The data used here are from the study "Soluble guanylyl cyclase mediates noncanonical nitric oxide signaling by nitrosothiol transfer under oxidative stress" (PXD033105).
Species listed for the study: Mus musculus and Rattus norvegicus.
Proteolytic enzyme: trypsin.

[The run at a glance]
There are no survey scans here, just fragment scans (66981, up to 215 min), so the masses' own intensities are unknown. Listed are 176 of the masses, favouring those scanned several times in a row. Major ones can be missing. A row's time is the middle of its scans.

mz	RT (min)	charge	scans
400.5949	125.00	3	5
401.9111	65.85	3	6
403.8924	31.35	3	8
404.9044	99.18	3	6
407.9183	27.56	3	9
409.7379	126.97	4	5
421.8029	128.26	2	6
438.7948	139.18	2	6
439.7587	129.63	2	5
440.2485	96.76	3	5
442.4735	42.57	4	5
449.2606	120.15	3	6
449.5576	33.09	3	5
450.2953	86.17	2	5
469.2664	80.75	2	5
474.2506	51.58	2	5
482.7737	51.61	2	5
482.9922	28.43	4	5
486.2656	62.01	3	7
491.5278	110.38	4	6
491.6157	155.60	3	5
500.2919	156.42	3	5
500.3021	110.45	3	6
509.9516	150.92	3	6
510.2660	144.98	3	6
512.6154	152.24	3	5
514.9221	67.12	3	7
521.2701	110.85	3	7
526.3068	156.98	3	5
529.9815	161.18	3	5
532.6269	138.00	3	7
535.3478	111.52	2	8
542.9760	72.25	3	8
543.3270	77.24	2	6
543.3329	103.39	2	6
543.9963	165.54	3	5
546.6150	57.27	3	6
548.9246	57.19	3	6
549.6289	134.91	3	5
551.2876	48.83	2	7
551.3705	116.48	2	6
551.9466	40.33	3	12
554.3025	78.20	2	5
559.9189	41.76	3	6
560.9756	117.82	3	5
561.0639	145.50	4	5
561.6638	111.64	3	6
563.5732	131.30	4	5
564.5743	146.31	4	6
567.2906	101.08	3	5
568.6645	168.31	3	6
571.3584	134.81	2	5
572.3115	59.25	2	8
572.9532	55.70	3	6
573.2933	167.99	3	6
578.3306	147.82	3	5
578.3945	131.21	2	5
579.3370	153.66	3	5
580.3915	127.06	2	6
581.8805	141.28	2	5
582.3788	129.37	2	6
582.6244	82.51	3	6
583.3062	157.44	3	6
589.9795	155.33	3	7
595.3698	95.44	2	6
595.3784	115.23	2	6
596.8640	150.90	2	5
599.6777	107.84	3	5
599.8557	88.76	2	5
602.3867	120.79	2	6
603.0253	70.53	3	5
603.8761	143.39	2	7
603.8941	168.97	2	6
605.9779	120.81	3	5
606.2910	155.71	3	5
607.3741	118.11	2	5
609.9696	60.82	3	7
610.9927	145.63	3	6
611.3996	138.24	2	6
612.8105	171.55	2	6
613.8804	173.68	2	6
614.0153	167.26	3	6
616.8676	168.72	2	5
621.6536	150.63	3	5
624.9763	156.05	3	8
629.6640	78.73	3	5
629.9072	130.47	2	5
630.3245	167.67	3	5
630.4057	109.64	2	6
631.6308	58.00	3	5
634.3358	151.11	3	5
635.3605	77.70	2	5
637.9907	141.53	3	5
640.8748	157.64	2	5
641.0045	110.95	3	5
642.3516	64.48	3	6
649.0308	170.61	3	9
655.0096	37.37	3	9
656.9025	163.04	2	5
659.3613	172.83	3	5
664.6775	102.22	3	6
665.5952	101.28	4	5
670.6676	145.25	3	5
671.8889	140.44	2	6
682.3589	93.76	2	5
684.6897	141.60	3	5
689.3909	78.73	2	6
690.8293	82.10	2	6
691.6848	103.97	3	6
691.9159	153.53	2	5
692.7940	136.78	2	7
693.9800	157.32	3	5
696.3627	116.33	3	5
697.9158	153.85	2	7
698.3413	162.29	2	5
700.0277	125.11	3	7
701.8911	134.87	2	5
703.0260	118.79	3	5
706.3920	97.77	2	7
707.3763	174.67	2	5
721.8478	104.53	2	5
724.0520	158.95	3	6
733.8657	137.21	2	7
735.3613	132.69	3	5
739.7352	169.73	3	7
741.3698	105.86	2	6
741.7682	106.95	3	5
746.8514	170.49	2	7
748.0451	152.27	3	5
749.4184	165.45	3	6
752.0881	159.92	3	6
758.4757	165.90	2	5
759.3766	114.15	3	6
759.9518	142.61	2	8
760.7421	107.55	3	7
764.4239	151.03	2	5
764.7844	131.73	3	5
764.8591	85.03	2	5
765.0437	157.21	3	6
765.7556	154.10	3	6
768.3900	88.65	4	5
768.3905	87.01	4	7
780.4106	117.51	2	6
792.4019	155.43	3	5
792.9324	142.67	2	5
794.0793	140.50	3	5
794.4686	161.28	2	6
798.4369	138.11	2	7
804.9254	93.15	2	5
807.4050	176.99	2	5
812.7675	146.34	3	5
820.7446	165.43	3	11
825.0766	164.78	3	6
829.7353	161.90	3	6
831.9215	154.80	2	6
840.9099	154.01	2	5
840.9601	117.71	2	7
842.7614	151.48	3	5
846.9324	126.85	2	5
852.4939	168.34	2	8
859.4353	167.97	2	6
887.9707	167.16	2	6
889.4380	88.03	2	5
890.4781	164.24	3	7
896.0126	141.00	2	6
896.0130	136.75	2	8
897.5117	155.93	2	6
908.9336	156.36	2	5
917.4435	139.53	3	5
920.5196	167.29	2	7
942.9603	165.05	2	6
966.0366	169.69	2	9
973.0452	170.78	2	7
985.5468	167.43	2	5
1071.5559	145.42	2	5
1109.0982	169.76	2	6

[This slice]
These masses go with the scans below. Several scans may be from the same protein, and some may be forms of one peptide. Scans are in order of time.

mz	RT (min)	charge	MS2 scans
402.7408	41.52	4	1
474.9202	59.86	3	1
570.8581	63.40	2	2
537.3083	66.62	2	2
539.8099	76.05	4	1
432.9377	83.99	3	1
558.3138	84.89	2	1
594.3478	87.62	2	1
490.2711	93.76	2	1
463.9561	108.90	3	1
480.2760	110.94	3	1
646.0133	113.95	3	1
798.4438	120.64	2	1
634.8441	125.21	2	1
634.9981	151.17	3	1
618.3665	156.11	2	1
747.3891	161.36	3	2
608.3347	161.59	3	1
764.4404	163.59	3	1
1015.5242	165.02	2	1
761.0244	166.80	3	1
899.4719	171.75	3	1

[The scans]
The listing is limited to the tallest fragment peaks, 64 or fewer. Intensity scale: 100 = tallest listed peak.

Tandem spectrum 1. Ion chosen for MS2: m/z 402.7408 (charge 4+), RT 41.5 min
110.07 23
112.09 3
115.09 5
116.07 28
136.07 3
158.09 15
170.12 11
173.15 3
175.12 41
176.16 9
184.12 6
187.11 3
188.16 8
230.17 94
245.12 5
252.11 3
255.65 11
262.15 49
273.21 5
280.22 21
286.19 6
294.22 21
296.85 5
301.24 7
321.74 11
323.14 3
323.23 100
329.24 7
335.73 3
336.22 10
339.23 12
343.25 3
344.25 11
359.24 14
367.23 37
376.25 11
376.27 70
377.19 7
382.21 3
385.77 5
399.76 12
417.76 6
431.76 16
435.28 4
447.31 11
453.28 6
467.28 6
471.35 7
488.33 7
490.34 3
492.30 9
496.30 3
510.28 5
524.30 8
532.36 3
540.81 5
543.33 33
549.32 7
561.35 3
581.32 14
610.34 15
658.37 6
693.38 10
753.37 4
What each peak is: cleaved tag = 230.17, y1+ = 376.27, b1++ = 294.22, b3++ = 431.76, b6++ = 581.32, y2+ = 447.31, b5++ = 524.30, b4++ = 467.28, y4-NH3+ = 658.37, y3+ = 561.35
Possible sequences:
- (+229.16)-K(+229.16)M(+15.99)QANNAK(+229.16): 0.99

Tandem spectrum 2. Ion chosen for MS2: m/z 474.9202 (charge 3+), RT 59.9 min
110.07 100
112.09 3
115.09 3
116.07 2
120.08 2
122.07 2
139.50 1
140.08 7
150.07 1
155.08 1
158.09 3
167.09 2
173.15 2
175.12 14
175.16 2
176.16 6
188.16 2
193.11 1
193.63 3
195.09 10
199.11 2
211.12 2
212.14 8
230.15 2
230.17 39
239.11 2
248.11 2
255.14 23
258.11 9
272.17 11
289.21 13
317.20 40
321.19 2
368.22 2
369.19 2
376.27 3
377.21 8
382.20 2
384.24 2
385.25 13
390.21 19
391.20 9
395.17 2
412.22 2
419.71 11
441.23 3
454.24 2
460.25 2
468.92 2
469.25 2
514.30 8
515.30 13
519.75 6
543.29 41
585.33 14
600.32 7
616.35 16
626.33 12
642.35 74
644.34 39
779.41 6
What each peak is: imm. H = 110.07, y6+ = 642.35, b3+ = 543.29, b1+ = 317.20, b4+ = 644.34, cleaved tag = 230.17, y2-NH3+ = 255.14, y7++ = 390.21, a4+ = 616.35, y1+ = 175.12, y5+ = 585.33, a3+ = 515.30, y3+ = 385.25, a1+ = 289.21, b4-H2O+ = 626.33, b6++ = 419.71, y2+ = 272.17, internal HG = 195.09, internal GAE = 258.11, b5++ = 391.20, y4+ = 514.30, y7+ = 779.41, b8++ = 519.75, y1-NH3+ = 158.09, imm. R-NH3 = 112.09, prec-H2O+++ 13C = 469.25, b5-H2O++ = 382.20, internal HG-CO = 167.09, internal TH-CO = 211.12, y3-NH3+ = 368.22, internal TH = 239.11, prec-H2O+++ = 468.92, internal HGAE = 395.17
Possible sequences:
- (+229.16)-SPETHGAELPR: 0.99

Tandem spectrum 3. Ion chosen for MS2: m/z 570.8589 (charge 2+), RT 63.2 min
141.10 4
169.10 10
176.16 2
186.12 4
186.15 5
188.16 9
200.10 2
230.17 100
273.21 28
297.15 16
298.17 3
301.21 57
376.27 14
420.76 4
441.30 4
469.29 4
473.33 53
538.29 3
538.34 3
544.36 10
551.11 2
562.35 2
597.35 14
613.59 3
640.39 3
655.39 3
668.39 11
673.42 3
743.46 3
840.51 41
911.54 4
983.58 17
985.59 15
What each peak is: cleaved tag = 230.17, b1+ = 301.21, y2+ = 473.33, y6+ = 840.51, a1+ = 273.21, internal PAQ = 297.15, b4+ = 597.35, y1+ = 376.27, b5+ = 668.39, y3+ = 544.36, internal PA = 169.10, a3+ = 441.30, internal PA-CO = 141.10, b3+ = 469.29, y6++ = 420.76, y4-NH3+ = 655.39, y5+ = 743.46, a5+ = 640.39, prec-NH3++ = 562.35, internal AQ = 200.10
Possible sequences:
- (+229.16)-APAQAPK(+229.16): 0.99

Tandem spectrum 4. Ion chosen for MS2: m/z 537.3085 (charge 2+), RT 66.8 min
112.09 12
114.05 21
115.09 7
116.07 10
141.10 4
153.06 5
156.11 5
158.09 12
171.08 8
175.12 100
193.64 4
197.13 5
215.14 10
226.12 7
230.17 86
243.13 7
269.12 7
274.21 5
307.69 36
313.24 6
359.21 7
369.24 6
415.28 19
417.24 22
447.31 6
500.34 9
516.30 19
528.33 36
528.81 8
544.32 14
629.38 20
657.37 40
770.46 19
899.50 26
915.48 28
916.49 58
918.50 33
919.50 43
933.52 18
What each peak is: y1+ = 175.12, cleaved tag = 230.17, b4+ = 657.37, b3+ = 528.33, b6+ = 899.50, y3+ = 417.24, b1+ = 114.05, a4+ = 629.38, b5+ = 770.46, internal GK(+229.16)E = 544.32, imm. R-NH3 = 112.09, y1-NH3+ = 158.09, a3+ = 500.34, b2+ = 171.08, b2-H2O+ = 153.06
Possible sequences:
- (+42.01)-AGK(+229.16)ELER: 0.98

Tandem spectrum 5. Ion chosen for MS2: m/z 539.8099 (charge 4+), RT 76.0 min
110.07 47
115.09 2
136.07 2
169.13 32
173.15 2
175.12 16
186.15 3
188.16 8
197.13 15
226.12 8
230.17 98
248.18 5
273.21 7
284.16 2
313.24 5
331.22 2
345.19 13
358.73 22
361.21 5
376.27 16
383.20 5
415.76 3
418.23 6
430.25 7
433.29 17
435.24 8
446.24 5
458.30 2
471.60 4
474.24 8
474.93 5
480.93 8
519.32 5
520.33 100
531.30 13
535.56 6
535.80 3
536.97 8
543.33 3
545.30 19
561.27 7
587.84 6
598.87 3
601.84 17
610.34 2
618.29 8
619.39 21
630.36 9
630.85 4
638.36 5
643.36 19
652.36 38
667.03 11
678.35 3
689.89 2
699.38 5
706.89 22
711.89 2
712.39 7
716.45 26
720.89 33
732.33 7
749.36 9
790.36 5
What each peak is: y3+ = 520.33, cleaved tag = 230.17, imm. H = 110.07, b8++ = 652.36, b9++ = 720.89, internal PV-CO = 169.13, y5+ = 716.45, y5++ = 358.73, y4+ = 619.39, b8-H2O++ = 643.36, b6++ = 545.30, b7++ = 601.84, y2+ = 433.29, y1+ = 376.27, internal PV = 197.13, b1+ = 345.19, b4+ = 618.29, b2+ = 474.24, b9+++ = 480.93, b3+ = 561.27, b5+ = 732.33, prec-NH3++++ = 535.56, a2+ = 446.24, prec-NH3++++ 13C = 535.80, b9-H2O++ = 711.89, internal PVS = 284.16
Possible sequences:
- (+229.16)-DESGNK(+229.16)ITHPVSGK(+229.16): 0.99

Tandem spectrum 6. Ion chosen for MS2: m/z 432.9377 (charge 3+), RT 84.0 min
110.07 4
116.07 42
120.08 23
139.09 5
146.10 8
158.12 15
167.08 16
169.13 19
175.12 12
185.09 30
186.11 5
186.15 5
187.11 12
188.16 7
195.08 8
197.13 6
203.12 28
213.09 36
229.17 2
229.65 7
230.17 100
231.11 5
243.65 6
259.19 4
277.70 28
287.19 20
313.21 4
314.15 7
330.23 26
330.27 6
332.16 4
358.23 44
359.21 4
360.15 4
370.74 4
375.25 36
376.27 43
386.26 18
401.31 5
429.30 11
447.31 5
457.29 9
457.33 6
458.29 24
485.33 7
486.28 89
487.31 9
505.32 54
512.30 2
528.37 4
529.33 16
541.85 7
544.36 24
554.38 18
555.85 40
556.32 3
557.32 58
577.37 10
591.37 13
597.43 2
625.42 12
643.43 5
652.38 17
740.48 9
What each peak is: cleaved tag = 230.17, b3+ = 486.28, b4+ = 557.32, b2+ = 358.23, y1+ = 116.07, b7++ = 555.85, a2+ = 330.23, a3+ = 458.29, y3+ = 544.36, b1+ = 287.19, internal PVK(+229.16) = 554.38, a4+ = 529.33, b8++ = 591.37, y2+ = 187.11, y4-H2O+ = 625.42, y5+ = 740.48, y4+ = 643.43, a1+ = 259.19, internal VK(+229.16)A = 528.37, y5++ = 370.74
Possible sequences:
- (+229.16)-GAQAPVK(+229.16)AP: 0.99

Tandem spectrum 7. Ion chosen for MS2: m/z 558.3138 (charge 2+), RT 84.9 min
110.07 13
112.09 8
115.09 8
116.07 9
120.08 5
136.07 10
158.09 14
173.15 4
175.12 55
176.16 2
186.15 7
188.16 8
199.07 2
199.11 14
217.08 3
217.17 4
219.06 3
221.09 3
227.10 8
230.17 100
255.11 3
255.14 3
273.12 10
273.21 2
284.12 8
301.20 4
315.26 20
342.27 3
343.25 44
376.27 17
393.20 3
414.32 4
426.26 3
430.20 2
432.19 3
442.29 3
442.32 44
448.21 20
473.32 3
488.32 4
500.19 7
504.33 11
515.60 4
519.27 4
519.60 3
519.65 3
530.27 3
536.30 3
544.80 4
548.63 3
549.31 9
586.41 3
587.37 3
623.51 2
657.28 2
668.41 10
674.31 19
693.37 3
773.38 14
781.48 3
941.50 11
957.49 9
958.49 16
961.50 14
What each peak is: cleaved tag = 230.17, y1+ = 175.12, b2+ = 442.32, b1+ = 343.25, a1+ = 315.26, y4+ = 448.21, y6+ = 674.31, y1-NH3+ = 158.09, internal PE-CO = 199.11, y7+ = 773.38, b7+ = 941.50, y2-NH3+ = 273.12, b4+ = 668.41, prec-H2O++ = 549.31, imm. R-NH3 = 112.09, internal PEG = 284.12, internal PE = 227.10, internal PEGTD = 500.19, a2+ = 414.32, internal TD = 217.08, internal TD-H2O = 199.07, y4-H2O+ = 430.20, y6-NH3+ = 657.28
Possible sequences:
- (+229.16)-LVPEGTDR: 0.35
- something unlisted: 0.65

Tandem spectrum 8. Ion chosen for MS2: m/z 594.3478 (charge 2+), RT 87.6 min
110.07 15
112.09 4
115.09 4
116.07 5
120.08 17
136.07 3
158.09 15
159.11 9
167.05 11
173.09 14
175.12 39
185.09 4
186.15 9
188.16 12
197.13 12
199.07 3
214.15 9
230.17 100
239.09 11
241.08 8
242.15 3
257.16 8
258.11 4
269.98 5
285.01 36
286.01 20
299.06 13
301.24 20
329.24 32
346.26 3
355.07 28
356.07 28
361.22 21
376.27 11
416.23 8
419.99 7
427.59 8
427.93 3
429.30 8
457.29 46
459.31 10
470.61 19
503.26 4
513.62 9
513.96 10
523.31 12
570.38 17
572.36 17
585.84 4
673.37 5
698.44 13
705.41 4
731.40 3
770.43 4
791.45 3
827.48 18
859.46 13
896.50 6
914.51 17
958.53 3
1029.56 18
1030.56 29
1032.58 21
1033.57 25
What each peak is: cleaved tag = 230.17, b2+ = 457.29, y1+ = 175.12, b1+ = 329.24, y3+ = 361.22, a1+ = 301.24, b5+ = 827.48, b3+ = 570.38, b6+ = 914.51, y1-NH3+ = 158.09, b4+ = 698.44, y7+ = 859.46, a2+ = 429.30, y2-NH3+ = 257.16, b6-H2O+ = 896.50, imm. R-NH3 = 112.09, prec-NH3++ = 585.84, y6+ = 731.40
Possible sequences:
- (+229.16)-VQIQESVR: 0.99

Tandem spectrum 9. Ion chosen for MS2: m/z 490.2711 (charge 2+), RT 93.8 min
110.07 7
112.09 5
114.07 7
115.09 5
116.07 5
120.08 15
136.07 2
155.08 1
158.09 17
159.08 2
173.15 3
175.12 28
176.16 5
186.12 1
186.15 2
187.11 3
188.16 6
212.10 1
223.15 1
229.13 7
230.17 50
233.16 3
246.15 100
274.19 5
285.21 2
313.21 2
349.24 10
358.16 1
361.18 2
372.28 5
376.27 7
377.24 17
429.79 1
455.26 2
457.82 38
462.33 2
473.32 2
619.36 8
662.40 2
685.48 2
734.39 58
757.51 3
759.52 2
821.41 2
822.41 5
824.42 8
What each peak is: no ion series assigned
Possible sequences: no confident match

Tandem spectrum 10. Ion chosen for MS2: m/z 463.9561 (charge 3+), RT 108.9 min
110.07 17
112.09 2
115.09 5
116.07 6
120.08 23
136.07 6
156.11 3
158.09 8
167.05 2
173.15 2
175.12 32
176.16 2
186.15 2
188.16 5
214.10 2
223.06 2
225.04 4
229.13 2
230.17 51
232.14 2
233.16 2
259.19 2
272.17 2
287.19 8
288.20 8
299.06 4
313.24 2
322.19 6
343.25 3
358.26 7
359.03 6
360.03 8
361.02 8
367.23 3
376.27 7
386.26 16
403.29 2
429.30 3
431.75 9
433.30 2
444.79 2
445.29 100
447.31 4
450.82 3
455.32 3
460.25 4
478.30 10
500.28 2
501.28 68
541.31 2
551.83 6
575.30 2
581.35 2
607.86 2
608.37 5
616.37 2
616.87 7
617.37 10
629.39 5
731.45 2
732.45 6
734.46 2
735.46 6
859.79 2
What each peak is: y5++ = 445.29, b3+ = 501.28, cleaved tag = 230.17, y1+ = 175.12, imm. F = 120.08, b2+ = 386.26, b5++ = 478.30, y1-NH3+ = 158.09, b1+ = 287.19, y2+ = 288.20, a2+ = 358.26, b6++ = 551.83, b7++ = 608.37, internal PK(+229.16) = 455.32, a1+ = 259.19, imm. R-NH3 = 112.09
Possible sequences:
- (+229.16)-GVDPK(+229.16)FLR: 0.99

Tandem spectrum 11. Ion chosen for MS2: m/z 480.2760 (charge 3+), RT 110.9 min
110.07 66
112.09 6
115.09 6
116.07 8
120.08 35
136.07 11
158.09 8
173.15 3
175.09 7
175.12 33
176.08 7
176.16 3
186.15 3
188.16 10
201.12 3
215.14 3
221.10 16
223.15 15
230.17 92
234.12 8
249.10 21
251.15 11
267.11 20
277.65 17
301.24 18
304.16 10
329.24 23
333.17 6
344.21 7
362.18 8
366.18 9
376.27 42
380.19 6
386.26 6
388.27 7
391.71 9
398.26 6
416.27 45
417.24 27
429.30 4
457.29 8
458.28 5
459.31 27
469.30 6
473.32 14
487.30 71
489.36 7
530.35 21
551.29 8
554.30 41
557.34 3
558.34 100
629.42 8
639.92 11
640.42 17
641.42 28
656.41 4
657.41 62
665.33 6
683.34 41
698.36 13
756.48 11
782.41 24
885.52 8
What each peak is: b4+ = 558.34, cleaved tag = 230.17, b3+ = 487.30, imm. H = 110.07, b5+ = 657.41, b2+ = 416.27, y5+ = 683.34, y4+ = 554.30, y1+ = 175.12, y3+ = 417.24, a3+ = 459.31, y6+ = 782.41, b1+ = 329.24, internal EH-H2O = 249.10, a4+ = 530.35, internal EH = 267.11, a1+ = 301.24, y4++ = 277.65, internal HL-CO = 223.15, b6+ = 756.48, internal HL = 251.15, y2+ = 304.16, y6++ = 391.71, internal VEH = 366.18, internal EHL-H2O = 362.18, a5+ = 629.42, b7+ = 885.52, y1-NH3+ = 158.09, a2+ = 388.27, b3-H2O+ = 469.30, y5-H2O+ = 665.33, y5-H2O++ = 333.17, imm. R-NH3 = 112.09, b2-H2O+ = 398.26, internal EHL = 380.19
Possible sequences:
- (+229.16)-VSAAVVEHLER: 0.99

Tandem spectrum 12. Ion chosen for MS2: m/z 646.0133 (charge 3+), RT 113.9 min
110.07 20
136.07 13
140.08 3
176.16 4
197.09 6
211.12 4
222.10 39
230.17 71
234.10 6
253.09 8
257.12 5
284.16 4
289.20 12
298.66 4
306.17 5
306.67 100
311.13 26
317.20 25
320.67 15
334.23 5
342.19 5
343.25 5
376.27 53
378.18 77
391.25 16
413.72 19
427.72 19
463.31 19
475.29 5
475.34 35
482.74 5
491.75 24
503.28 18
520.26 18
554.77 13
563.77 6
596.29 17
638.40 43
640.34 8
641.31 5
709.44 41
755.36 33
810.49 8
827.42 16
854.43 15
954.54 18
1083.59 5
What each peak is: b4++ = 378.18, cleaved tag = 230.17, y1+ = 376.27, y3+ = 638.40, y4+ = 709.44, y2+ = 475.34, b4+ = 755.36, b1+ = 317.20, b6++ = 491.75, imm. H = 110.07, b5++ = 427.72, b2+ = 503.28, y7+ = 954.54, b7++ = 520.26, b5+ = 854.43, b3++ = 320.67, imm. Y = 136.07, b8-H2O++ = 554.77, a1+ = 289.20, internal HD = 253.09, y5+ = 810.49, b3+ = 640.34, b8++ = 563.77, b10-NH3++ = 641.31, b6-H2O++ = 482.74, a2+ = 475.29
Possible sequences:
- (+229.16)-SWHDVQGSTAYVK(+229.16): 0.99

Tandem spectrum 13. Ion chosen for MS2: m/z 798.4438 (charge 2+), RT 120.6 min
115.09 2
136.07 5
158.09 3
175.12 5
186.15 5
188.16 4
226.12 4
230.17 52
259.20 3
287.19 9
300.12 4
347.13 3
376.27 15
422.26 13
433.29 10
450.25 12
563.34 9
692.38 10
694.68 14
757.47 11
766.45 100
What each peak is: prec-CH4SO++ = 766.45, cleaved tag = 230.17, y1+ = 376.27, a2+ = 422.26, b2+ = 450.25, y5+ = 757.47, b4+ = 692.38, y2+ = 433.29, b3+ = 563.34, b1+ = 287.19, imm. Y = 136.07, a1+ = 259.20
Possible sequences:
- (+229.16)-GYLEM(+15.99)PQVGK(+229.16): 0.99

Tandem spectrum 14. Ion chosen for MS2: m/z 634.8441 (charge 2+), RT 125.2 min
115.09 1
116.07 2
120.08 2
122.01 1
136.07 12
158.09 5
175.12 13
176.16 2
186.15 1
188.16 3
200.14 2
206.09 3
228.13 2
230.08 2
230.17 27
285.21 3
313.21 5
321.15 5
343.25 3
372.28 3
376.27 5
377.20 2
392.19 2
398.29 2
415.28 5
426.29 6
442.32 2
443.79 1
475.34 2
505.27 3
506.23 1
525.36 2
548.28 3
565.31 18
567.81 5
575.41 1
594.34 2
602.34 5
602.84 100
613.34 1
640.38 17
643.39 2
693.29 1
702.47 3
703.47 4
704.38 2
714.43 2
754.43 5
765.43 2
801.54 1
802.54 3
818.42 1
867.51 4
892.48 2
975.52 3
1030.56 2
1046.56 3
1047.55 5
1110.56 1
What each peak is: prec-CH4SO++ = 602.84, cleaved tag = 230.17, y4+ = 565.31, b4-CH4SO+ = 640.38, y1+ = 175.12, imm. Y = 136.07, b2-CH4SO+ = 426.29, y1-NH3+ = 158.09, y2-NH3+ = 321.15, b5-CH4SO+ = 754.43, b6-CH4SO+ = 867.51, y4-NH3+ = 548.28, b1+ = 377.20, b7-CH4SO+ = 1030.56, y7+ = 892.48, b3-CH4SO+ = 525.36, b4+ = 704.38, b5+ = 818.42
Possible sequences:
- (+229.16)-M(+15.99)LVDNLYR: 0.99

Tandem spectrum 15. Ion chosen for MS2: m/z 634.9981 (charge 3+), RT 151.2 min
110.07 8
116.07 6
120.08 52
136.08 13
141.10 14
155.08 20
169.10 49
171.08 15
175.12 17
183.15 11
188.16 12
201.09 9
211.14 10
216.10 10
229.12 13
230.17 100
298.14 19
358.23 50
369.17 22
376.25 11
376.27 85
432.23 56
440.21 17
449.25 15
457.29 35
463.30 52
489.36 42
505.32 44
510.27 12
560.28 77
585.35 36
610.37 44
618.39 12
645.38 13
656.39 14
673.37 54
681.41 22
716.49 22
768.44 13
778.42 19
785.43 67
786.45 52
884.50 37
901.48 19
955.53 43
What each peak is: cleaved tag = 230.17, y1+ = 376.27, b3+ = 560.28, b2+ = 432.23, b4+ = 673.37, y2+ = 463.30, imm. F = 120.08, b5+ = 786.45, y3+ = 610.37, y4+ = 681.41, b6+ = 901.48, a4+ = 645.38, y5+ = 768.44
Possible sequences:
- (+229.16)-SDQLLDM(+15.99)SSAFSK(+229.16): 0.99
Likely co-fragmented peptide: (+229.16)-QVQAEVPGSPIFVM(+15.99)R (3+), giving y1+ = 175.12, b2+ = 457.29, b3+ = 585.35, b4+ = 656.39, y6+ = 778.42, b5+ = 785.43, b6+ = 884.50

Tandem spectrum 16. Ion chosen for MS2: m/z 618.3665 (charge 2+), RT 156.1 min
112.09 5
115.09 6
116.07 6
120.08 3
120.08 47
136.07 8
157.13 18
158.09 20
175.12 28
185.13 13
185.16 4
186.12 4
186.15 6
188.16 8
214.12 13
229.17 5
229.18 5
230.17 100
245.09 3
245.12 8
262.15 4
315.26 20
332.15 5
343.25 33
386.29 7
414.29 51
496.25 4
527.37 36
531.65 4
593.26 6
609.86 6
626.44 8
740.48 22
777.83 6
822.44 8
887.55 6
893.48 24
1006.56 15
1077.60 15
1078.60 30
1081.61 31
What each peak is: cleaved tag = 230.17, b2+ = 414.29, imm. F = 120.08, b3+ = 527.37, b1+ = 343.25, y1+ = 175.12, y8+ = 893.48, b5+ = 740.48, a1+ = 315.26, y1-NH3+ = 158.09, internal AL-CO = 157.13, internal VN = 214.12, internal AL = 185.13, b4+ = 626.44, y7+ = 822.44, y2-NH3+ = 245.12, a2+ = 386.29, b6+ = 887.55, y5-NH3+ = 593.26, y3-NH3+ = 332.15, imm. R-NH3 = 112.09, y4+ = 496.25, y2+ = 262.15, internal VN-CO = 186.12
Possible sequences:
- (+229.16)-LALVNFSSR: 0.99

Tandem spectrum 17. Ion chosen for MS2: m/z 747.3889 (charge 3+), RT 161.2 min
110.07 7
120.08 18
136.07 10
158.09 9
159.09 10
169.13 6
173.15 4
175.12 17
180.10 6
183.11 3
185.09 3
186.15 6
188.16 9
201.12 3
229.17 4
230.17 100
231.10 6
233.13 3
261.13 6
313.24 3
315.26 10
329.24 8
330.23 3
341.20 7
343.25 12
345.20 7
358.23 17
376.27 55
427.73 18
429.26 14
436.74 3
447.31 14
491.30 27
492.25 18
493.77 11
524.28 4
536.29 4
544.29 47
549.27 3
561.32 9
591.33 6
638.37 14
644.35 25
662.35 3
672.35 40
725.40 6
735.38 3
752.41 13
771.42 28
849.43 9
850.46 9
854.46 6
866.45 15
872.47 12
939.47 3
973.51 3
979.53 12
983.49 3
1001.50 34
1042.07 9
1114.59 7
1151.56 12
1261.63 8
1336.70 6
What each peak is: cleaved tag = 230.17, y1+ = 376.27, b3+ = 544.29, b4+ = 672.35, b7+ = 1001.50, b5+ = 771.42, y2+ = 491.30, a4+ = 644.35, imm. F = 120.08, b1+ = 358.23, y5+ = 866.45, y3+ = 638.37, b2+ = 429.26, y4+ = 752.41, y6+ = 979.53, b6+ = 872.47, y5-NH3+ = 849.43, b9+ = 1261.63, b8+ = 1114.59, b6-H2O+ = 854.46, internal TE = 231.10, internal IM(+15.99) = 261.13, internal IM(+15.99)-CO = 233.13, internal VT-H2O = 183.11, internal VT = 201.12, y10++ = 735.38, a7+ = 973.51, a1+ = 330.23, b7-H2O+ = 983.49
Possible sequences:
- (+229.16)-QADQVTEIM(+15.99)LNNFDK(+229.16): 0.99

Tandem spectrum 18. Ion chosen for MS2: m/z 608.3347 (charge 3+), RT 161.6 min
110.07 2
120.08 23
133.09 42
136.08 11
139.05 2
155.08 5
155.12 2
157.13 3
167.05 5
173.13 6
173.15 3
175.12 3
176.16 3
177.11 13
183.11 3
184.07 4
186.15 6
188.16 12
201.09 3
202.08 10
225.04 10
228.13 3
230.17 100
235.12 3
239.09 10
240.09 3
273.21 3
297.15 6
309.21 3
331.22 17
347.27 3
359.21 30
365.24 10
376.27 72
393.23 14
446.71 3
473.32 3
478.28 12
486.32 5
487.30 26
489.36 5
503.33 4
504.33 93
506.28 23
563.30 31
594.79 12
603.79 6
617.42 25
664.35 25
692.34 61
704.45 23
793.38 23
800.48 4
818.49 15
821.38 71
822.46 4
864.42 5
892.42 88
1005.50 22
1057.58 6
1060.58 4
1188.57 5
What each peak is: cleaved tag = 230.17, y2+ = 504.33, b6+ = 892.42, y1+ = 376.27, b5+ = 821.38, b4+ = 692.34, b3+ = 563.30, b1+ = 359.21, y2-NH3+ = 487.30, y3+ = 617.42, a4+ = 664.35, y4+ = 704.45, imm. F = 120.08, b2+ = 506.28, b7+ = 1005.50, a1+ = 331.22, y5+ = 818.49, a2+ = 478.28, internal NS = 202.08, y2-H2O+ = 486.32, b9-H2O+ = 1188.57, a6+ = 864.42, y5-H2O+ = 800.48, internal NS-H2O = 184.07, internal EA = 201.09, y3++ = 309.21, internal LN = 228.13
Possible sequences:
- (+229.16)-EFGEEALNSLQK(+229.16): 0.99

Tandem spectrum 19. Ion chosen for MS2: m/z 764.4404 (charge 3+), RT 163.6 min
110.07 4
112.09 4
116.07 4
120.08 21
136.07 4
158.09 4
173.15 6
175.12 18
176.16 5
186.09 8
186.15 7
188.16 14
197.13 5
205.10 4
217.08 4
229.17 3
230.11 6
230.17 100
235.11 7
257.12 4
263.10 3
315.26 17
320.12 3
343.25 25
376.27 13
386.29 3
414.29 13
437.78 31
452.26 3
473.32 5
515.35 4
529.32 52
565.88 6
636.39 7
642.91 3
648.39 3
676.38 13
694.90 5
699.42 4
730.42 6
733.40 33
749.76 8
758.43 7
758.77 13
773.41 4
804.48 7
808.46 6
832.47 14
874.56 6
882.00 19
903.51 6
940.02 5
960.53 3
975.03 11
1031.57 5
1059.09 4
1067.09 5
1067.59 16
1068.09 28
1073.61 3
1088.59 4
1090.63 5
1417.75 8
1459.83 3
What each peak is: cleaved tag = 230.17, b3+ = 529.32, b5+ = 733.40, y5++ = 437.78, b1+ = 343.25, imm. F = 120.08, y14++ = 882.00, y1+ = 175.12, a1+ = 315.26, b6+ = 832.47, prec-NH3+++ = 758.77, b4+ = 676.38, b2+ = 414.29, y16++ = 975.03, b12+ = 1417.75, internal GQ = 186.09, internal DF-CO = 235.11, a6+ = 804.48, prec-H2O+++ = 758.43, y11++ = 730.42, y5+ = 874.56, internal TQ = 230.11, b7+ = 903.51, y13++ = 808.46, y10++ = 694.90, y7+ = 1090.63, y2-NH3+ = 515.35, b9+ = 1088.59, b16++ = 1059.09, internal AGQ = 257.12, imm. R-NH3 = 112.09, y1-NH3+ = 158.09, internal TD = 217.08, internal FG = 205.10, internal DF = 263.10, a4+ = 648.39, a2+ = 386.29, y7-NH3+ = 1073.61, internal DFG = 320.12, b8+ = 960.53, y11+ = 1459.83
Possible sequences:
- (+229.16)-LADFGVAGQLTDTQIK(+229.16)R: 0.99

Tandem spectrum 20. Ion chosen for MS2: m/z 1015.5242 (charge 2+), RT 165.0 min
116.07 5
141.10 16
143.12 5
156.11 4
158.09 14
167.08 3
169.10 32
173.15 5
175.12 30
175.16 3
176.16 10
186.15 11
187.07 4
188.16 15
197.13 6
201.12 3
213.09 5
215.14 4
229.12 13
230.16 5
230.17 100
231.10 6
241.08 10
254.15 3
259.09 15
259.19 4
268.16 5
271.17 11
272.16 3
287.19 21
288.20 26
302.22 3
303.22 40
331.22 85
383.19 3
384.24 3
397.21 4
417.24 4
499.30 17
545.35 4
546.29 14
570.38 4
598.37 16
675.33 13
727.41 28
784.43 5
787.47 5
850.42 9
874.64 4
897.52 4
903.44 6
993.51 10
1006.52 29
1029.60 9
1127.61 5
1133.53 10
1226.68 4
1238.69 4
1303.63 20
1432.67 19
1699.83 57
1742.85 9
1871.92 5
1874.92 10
What each peak is: cleaved tag = 230.17, b1+ = 331.22, y15+ = 1699.83, a1+ = 303.22, internal PA = 169.10, y1+ = 175.12, prec-H2O++ = 1006.52, b5+ = 727.41, y2+ = 288.20, y11+ = 1303.63, y12+ = 1432.67, b3+ = 499.30, b4+ = 598.37, internal PA-CO = 141.10, internal EE = 259.09, y4+ = 546.29, y1-NH3+ = 158.09, internal VE = 229.12, y5+ = 675.33, y2-NH3+ = 271.17, internal EE-H2O = 241.08, y9+ = 1133.53, y15++ = 850.42, b14+ = 1742.85, internal TE = 231.10, y7+ = 903.44, internal LT-H2O = 197.13, b6+ = 784.43, internal PAV = 268.16, b9+ = 1127.61, internal TE-H2O = 213.09, internal PAVE = 397.21, a4+ = 570.38, y3+ = 417.24, b10+ = 1226.68, b7+ = 897.52, internal LT = 215.14, internal EG = 187.07, internal GLT = 272.16, internal GLT-H2O = 254.15, internal VE-CO = 201.12
Possible sequences:
- (+229.16)-TPAVEGLTEVEEEELR: 0.99

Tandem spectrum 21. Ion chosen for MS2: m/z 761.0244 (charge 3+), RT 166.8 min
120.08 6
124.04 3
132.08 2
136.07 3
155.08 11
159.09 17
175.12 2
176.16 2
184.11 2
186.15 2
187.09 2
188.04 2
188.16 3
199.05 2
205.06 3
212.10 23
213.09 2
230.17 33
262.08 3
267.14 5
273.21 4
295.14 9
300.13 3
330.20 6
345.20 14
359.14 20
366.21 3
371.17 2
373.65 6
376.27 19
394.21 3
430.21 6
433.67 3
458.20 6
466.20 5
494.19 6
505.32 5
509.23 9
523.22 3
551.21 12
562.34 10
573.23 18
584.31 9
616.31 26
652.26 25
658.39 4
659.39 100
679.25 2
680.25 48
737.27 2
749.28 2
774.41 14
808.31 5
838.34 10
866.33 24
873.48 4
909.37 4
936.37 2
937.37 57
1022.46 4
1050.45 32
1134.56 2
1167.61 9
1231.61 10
What each peak is: y4+ = 659.39, b6+ = 937.37, b4+ = 680.25, cleaved tag = 230.17, b7+ = 1050.45, y10++ = 616.31, a4+ = 652.26, b5+ = 866.33, internal PGG = 212.10, internal PGGM(+15.99) = 359.14, y1+ = 376.27, internal PGGM(+15.99)VD = 573.23, imm. W = 159.09, y5+ = 774.41, b1+ = 345.20, b3+ = 551.21, internal PG = 155.08, y3+ = 562.34, a5+ = 838.34, y10+ = 1231.61, y10-CH4SO+ = 1167.61, y10-CH4SO++ = 584.31, b2+ = 494.19, internal PGGM(+15.99)V = 458.20, y4++ = 330.20, y2+ = 505.32, a2+ = 466.20, a7+ = 1022.46, y6+ = 873.48, a6+ = 909.37, internal GM(+15.99) = 205.06, internal GGM(+15.99) = 262.08, a3+ = 523.22, y9+ = 1134.56, internal DP = 213.09
Possible sequences:
- (+229.16)-DC(+45.99)GEWAIPGGM(+15.99)VDPGEK(+229.16): 0.99

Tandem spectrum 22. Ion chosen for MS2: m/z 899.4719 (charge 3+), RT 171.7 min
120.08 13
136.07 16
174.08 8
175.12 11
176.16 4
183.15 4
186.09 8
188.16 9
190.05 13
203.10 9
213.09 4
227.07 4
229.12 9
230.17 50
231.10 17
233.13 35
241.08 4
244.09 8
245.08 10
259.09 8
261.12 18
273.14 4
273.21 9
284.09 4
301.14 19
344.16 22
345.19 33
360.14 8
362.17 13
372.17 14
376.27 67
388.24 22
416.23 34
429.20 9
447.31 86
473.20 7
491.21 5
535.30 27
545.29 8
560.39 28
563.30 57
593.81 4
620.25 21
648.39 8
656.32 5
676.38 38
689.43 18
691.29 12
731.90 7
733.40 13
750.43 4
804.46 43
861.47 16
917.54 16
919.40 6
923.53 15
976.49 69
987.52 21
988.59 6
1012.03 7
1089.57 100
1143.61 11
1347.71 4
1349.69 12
What each peak is: b8+ = 1089.57, y2+ = 447.31, b7+ = 976.49, y1+ = 376.27, b3+ = 563.30, cleaved tag = 230.17, y5+ = 804.46, b4+ = 676.38, internal PY-CO = 233.13, b2+ = 416.23, b1+ = 345.19, y3+ = 560.39, a3+ = 535.30, a2+ = 388.24, internal PYT-H2O = 344.16, internal PYTEE = 620.25, y4+ = 689.43, internal PY = 261.12, internal TE = 231.10, b6+ = 861.47, y6+ = 917.54, imm. Y = 136.07, internal PYT = 362.17, imm. F = 120.08, b5+ = 733.40, b10+ = 1349.69, internal PYTEEA = 691.29, internal DE = 245.08, internal TE-CO = 203.10, internal EALD = 429.20, internal DL = 229.12, internal GQ = 186.09, internal QD = 244.09, a4+ = 648.39, internal EE = 259.09, b3-H2O+ = 545.29, internal TEE = 360.14, internal PYTE = 491.21, internal TE-H2O = 213.09, internal DE-H2O = 227.07, y10+ = 1347.71, internal EE-H2O = 241.08
Possible sequences:
- (+229.16)-DAFLGQDLPYTEEALDEIAK(+229.16): 0.99

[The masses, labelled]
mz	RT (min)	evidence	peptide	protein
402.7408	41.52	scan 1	(+229.16)-K(+229.16)M(+15.99)QANNAK(+229.16)	Rpl29
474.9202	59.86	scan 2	(+229.16)-SPETHGAELPR	Tor3a
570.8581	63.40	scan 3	(+229.16)-APAQAPK(+229.16)	Rpl29
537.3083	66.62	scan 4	(+42.01)-AGK(+229.16)ELER	Vamp5 (or a close relative)
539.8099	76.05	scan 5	(+229.16)-DESGNK(+229.16)ITHPVSGK(+229.16)	Nudt9
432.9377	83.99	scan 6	(+229.16)-GAQAPVK(+229.16)AP	Rpl29
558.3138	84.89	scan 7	(+229.16)-LVPEGTDR (only a guess)	Gatc, if the peptide is right
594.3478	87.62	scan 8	(+229.16)-VQIQESVR	Prpsap2
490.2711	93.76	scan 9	unassigned	-
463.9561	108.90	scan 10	(+229.16)-GVDPK(+229.16)FLR	Rpl29
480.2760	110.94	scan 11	(+229.16)-VSAAVVEHLER	Gatc
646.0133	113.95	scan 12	(+229.16)-SWHDVQGSTAYVK(+229.16)	Tpd52l2
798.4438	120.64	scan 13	(+229.16)-GYLEM(+15.99)PQVGK(+229.16)	Tor3a
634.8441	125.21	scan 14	(+229.16)-M(+15.99)LVDNLYR	Tor3a
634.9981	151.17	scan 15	(+229.16)-SDQLLDM(+15.99)SSAFSK(+229.16)	Vamp5
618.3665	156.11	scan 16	(+229.16)-LALVNFSSR	Gatc
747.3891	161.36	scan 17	(+229.16)-QADQVTEIM(+15.99)LNNFDK(+229.16)	Vamp5
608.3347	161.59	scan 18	(+229.16)-EFGEEALNSLQK(+229.16)	Nudt9
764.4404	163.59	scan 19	(+229.16)-LADFGVAGQLTDTQIK(+229.16)R	Stk24 (or a close relative)
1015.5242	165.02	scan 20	(+229.16)-TPAVEGLTEVEEEELR	Tpd52l2
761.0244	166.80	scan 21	(+229.16)-DC(+45.99)GEWAIPGGM(+15.99)VDPGEK(+229.16)	Nudt9
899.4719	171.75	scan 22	(+229.16)-DAFLGQDLPYTEEALDEIAK(+229.16)	Tor3a

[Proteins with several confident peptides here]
- Scans 1, 3, 6 and 10: 4 peptides of Large ribosomal subunit protein eL29 (Rpl29, P25886, Rattus norvegicus). These scans cover residues 34-41, 56-63 and 141-156 of its 156 residues.
- Scans 2, 13, 14 and 22: 4 peptides of Torsin-3A (Tor3a, Q5M936, Rattus norvegicus). These scans cover residues 148-157, 177-184, 254-264 and 347-366 of its 395 residues.
- Scans 4, 15 and 17: 3 peptides of Vesicle-associated membrane protein 5 (Vamp5, Q9Z2J5, Rattus norvegicus). These scans cover residues 2-8, 12-26 and 41-53 of its 102 residues. 1 of the peptides could also come from a close relative.
- Scans 5, 18 and 21: 3 peptides of ADP-ribose pyrophosphatase, mitochondrial (Nudt9, Q5XIG0, Rattus norvegicus). These scans cover residues 181-194, 206-222 and 230-241 of its 350 residues.
- Scans 11 and 16: 2 peptides of Glutamyl-tRNA(Gln) amidotransferase subunit C, mitochondrial (Gatc, D3ZY68, Rattus norvegicus). These scans cover residues 50-69 of its 155 residues. Scan 7 may belong here too.
- Scans 12 and 20: 2 peptides of Tumor protein D54 (Tpd52l2, Q6PCT3, Rattus norvegicus). These scans cover residues 35-50 and 96-108 of its 220 residues.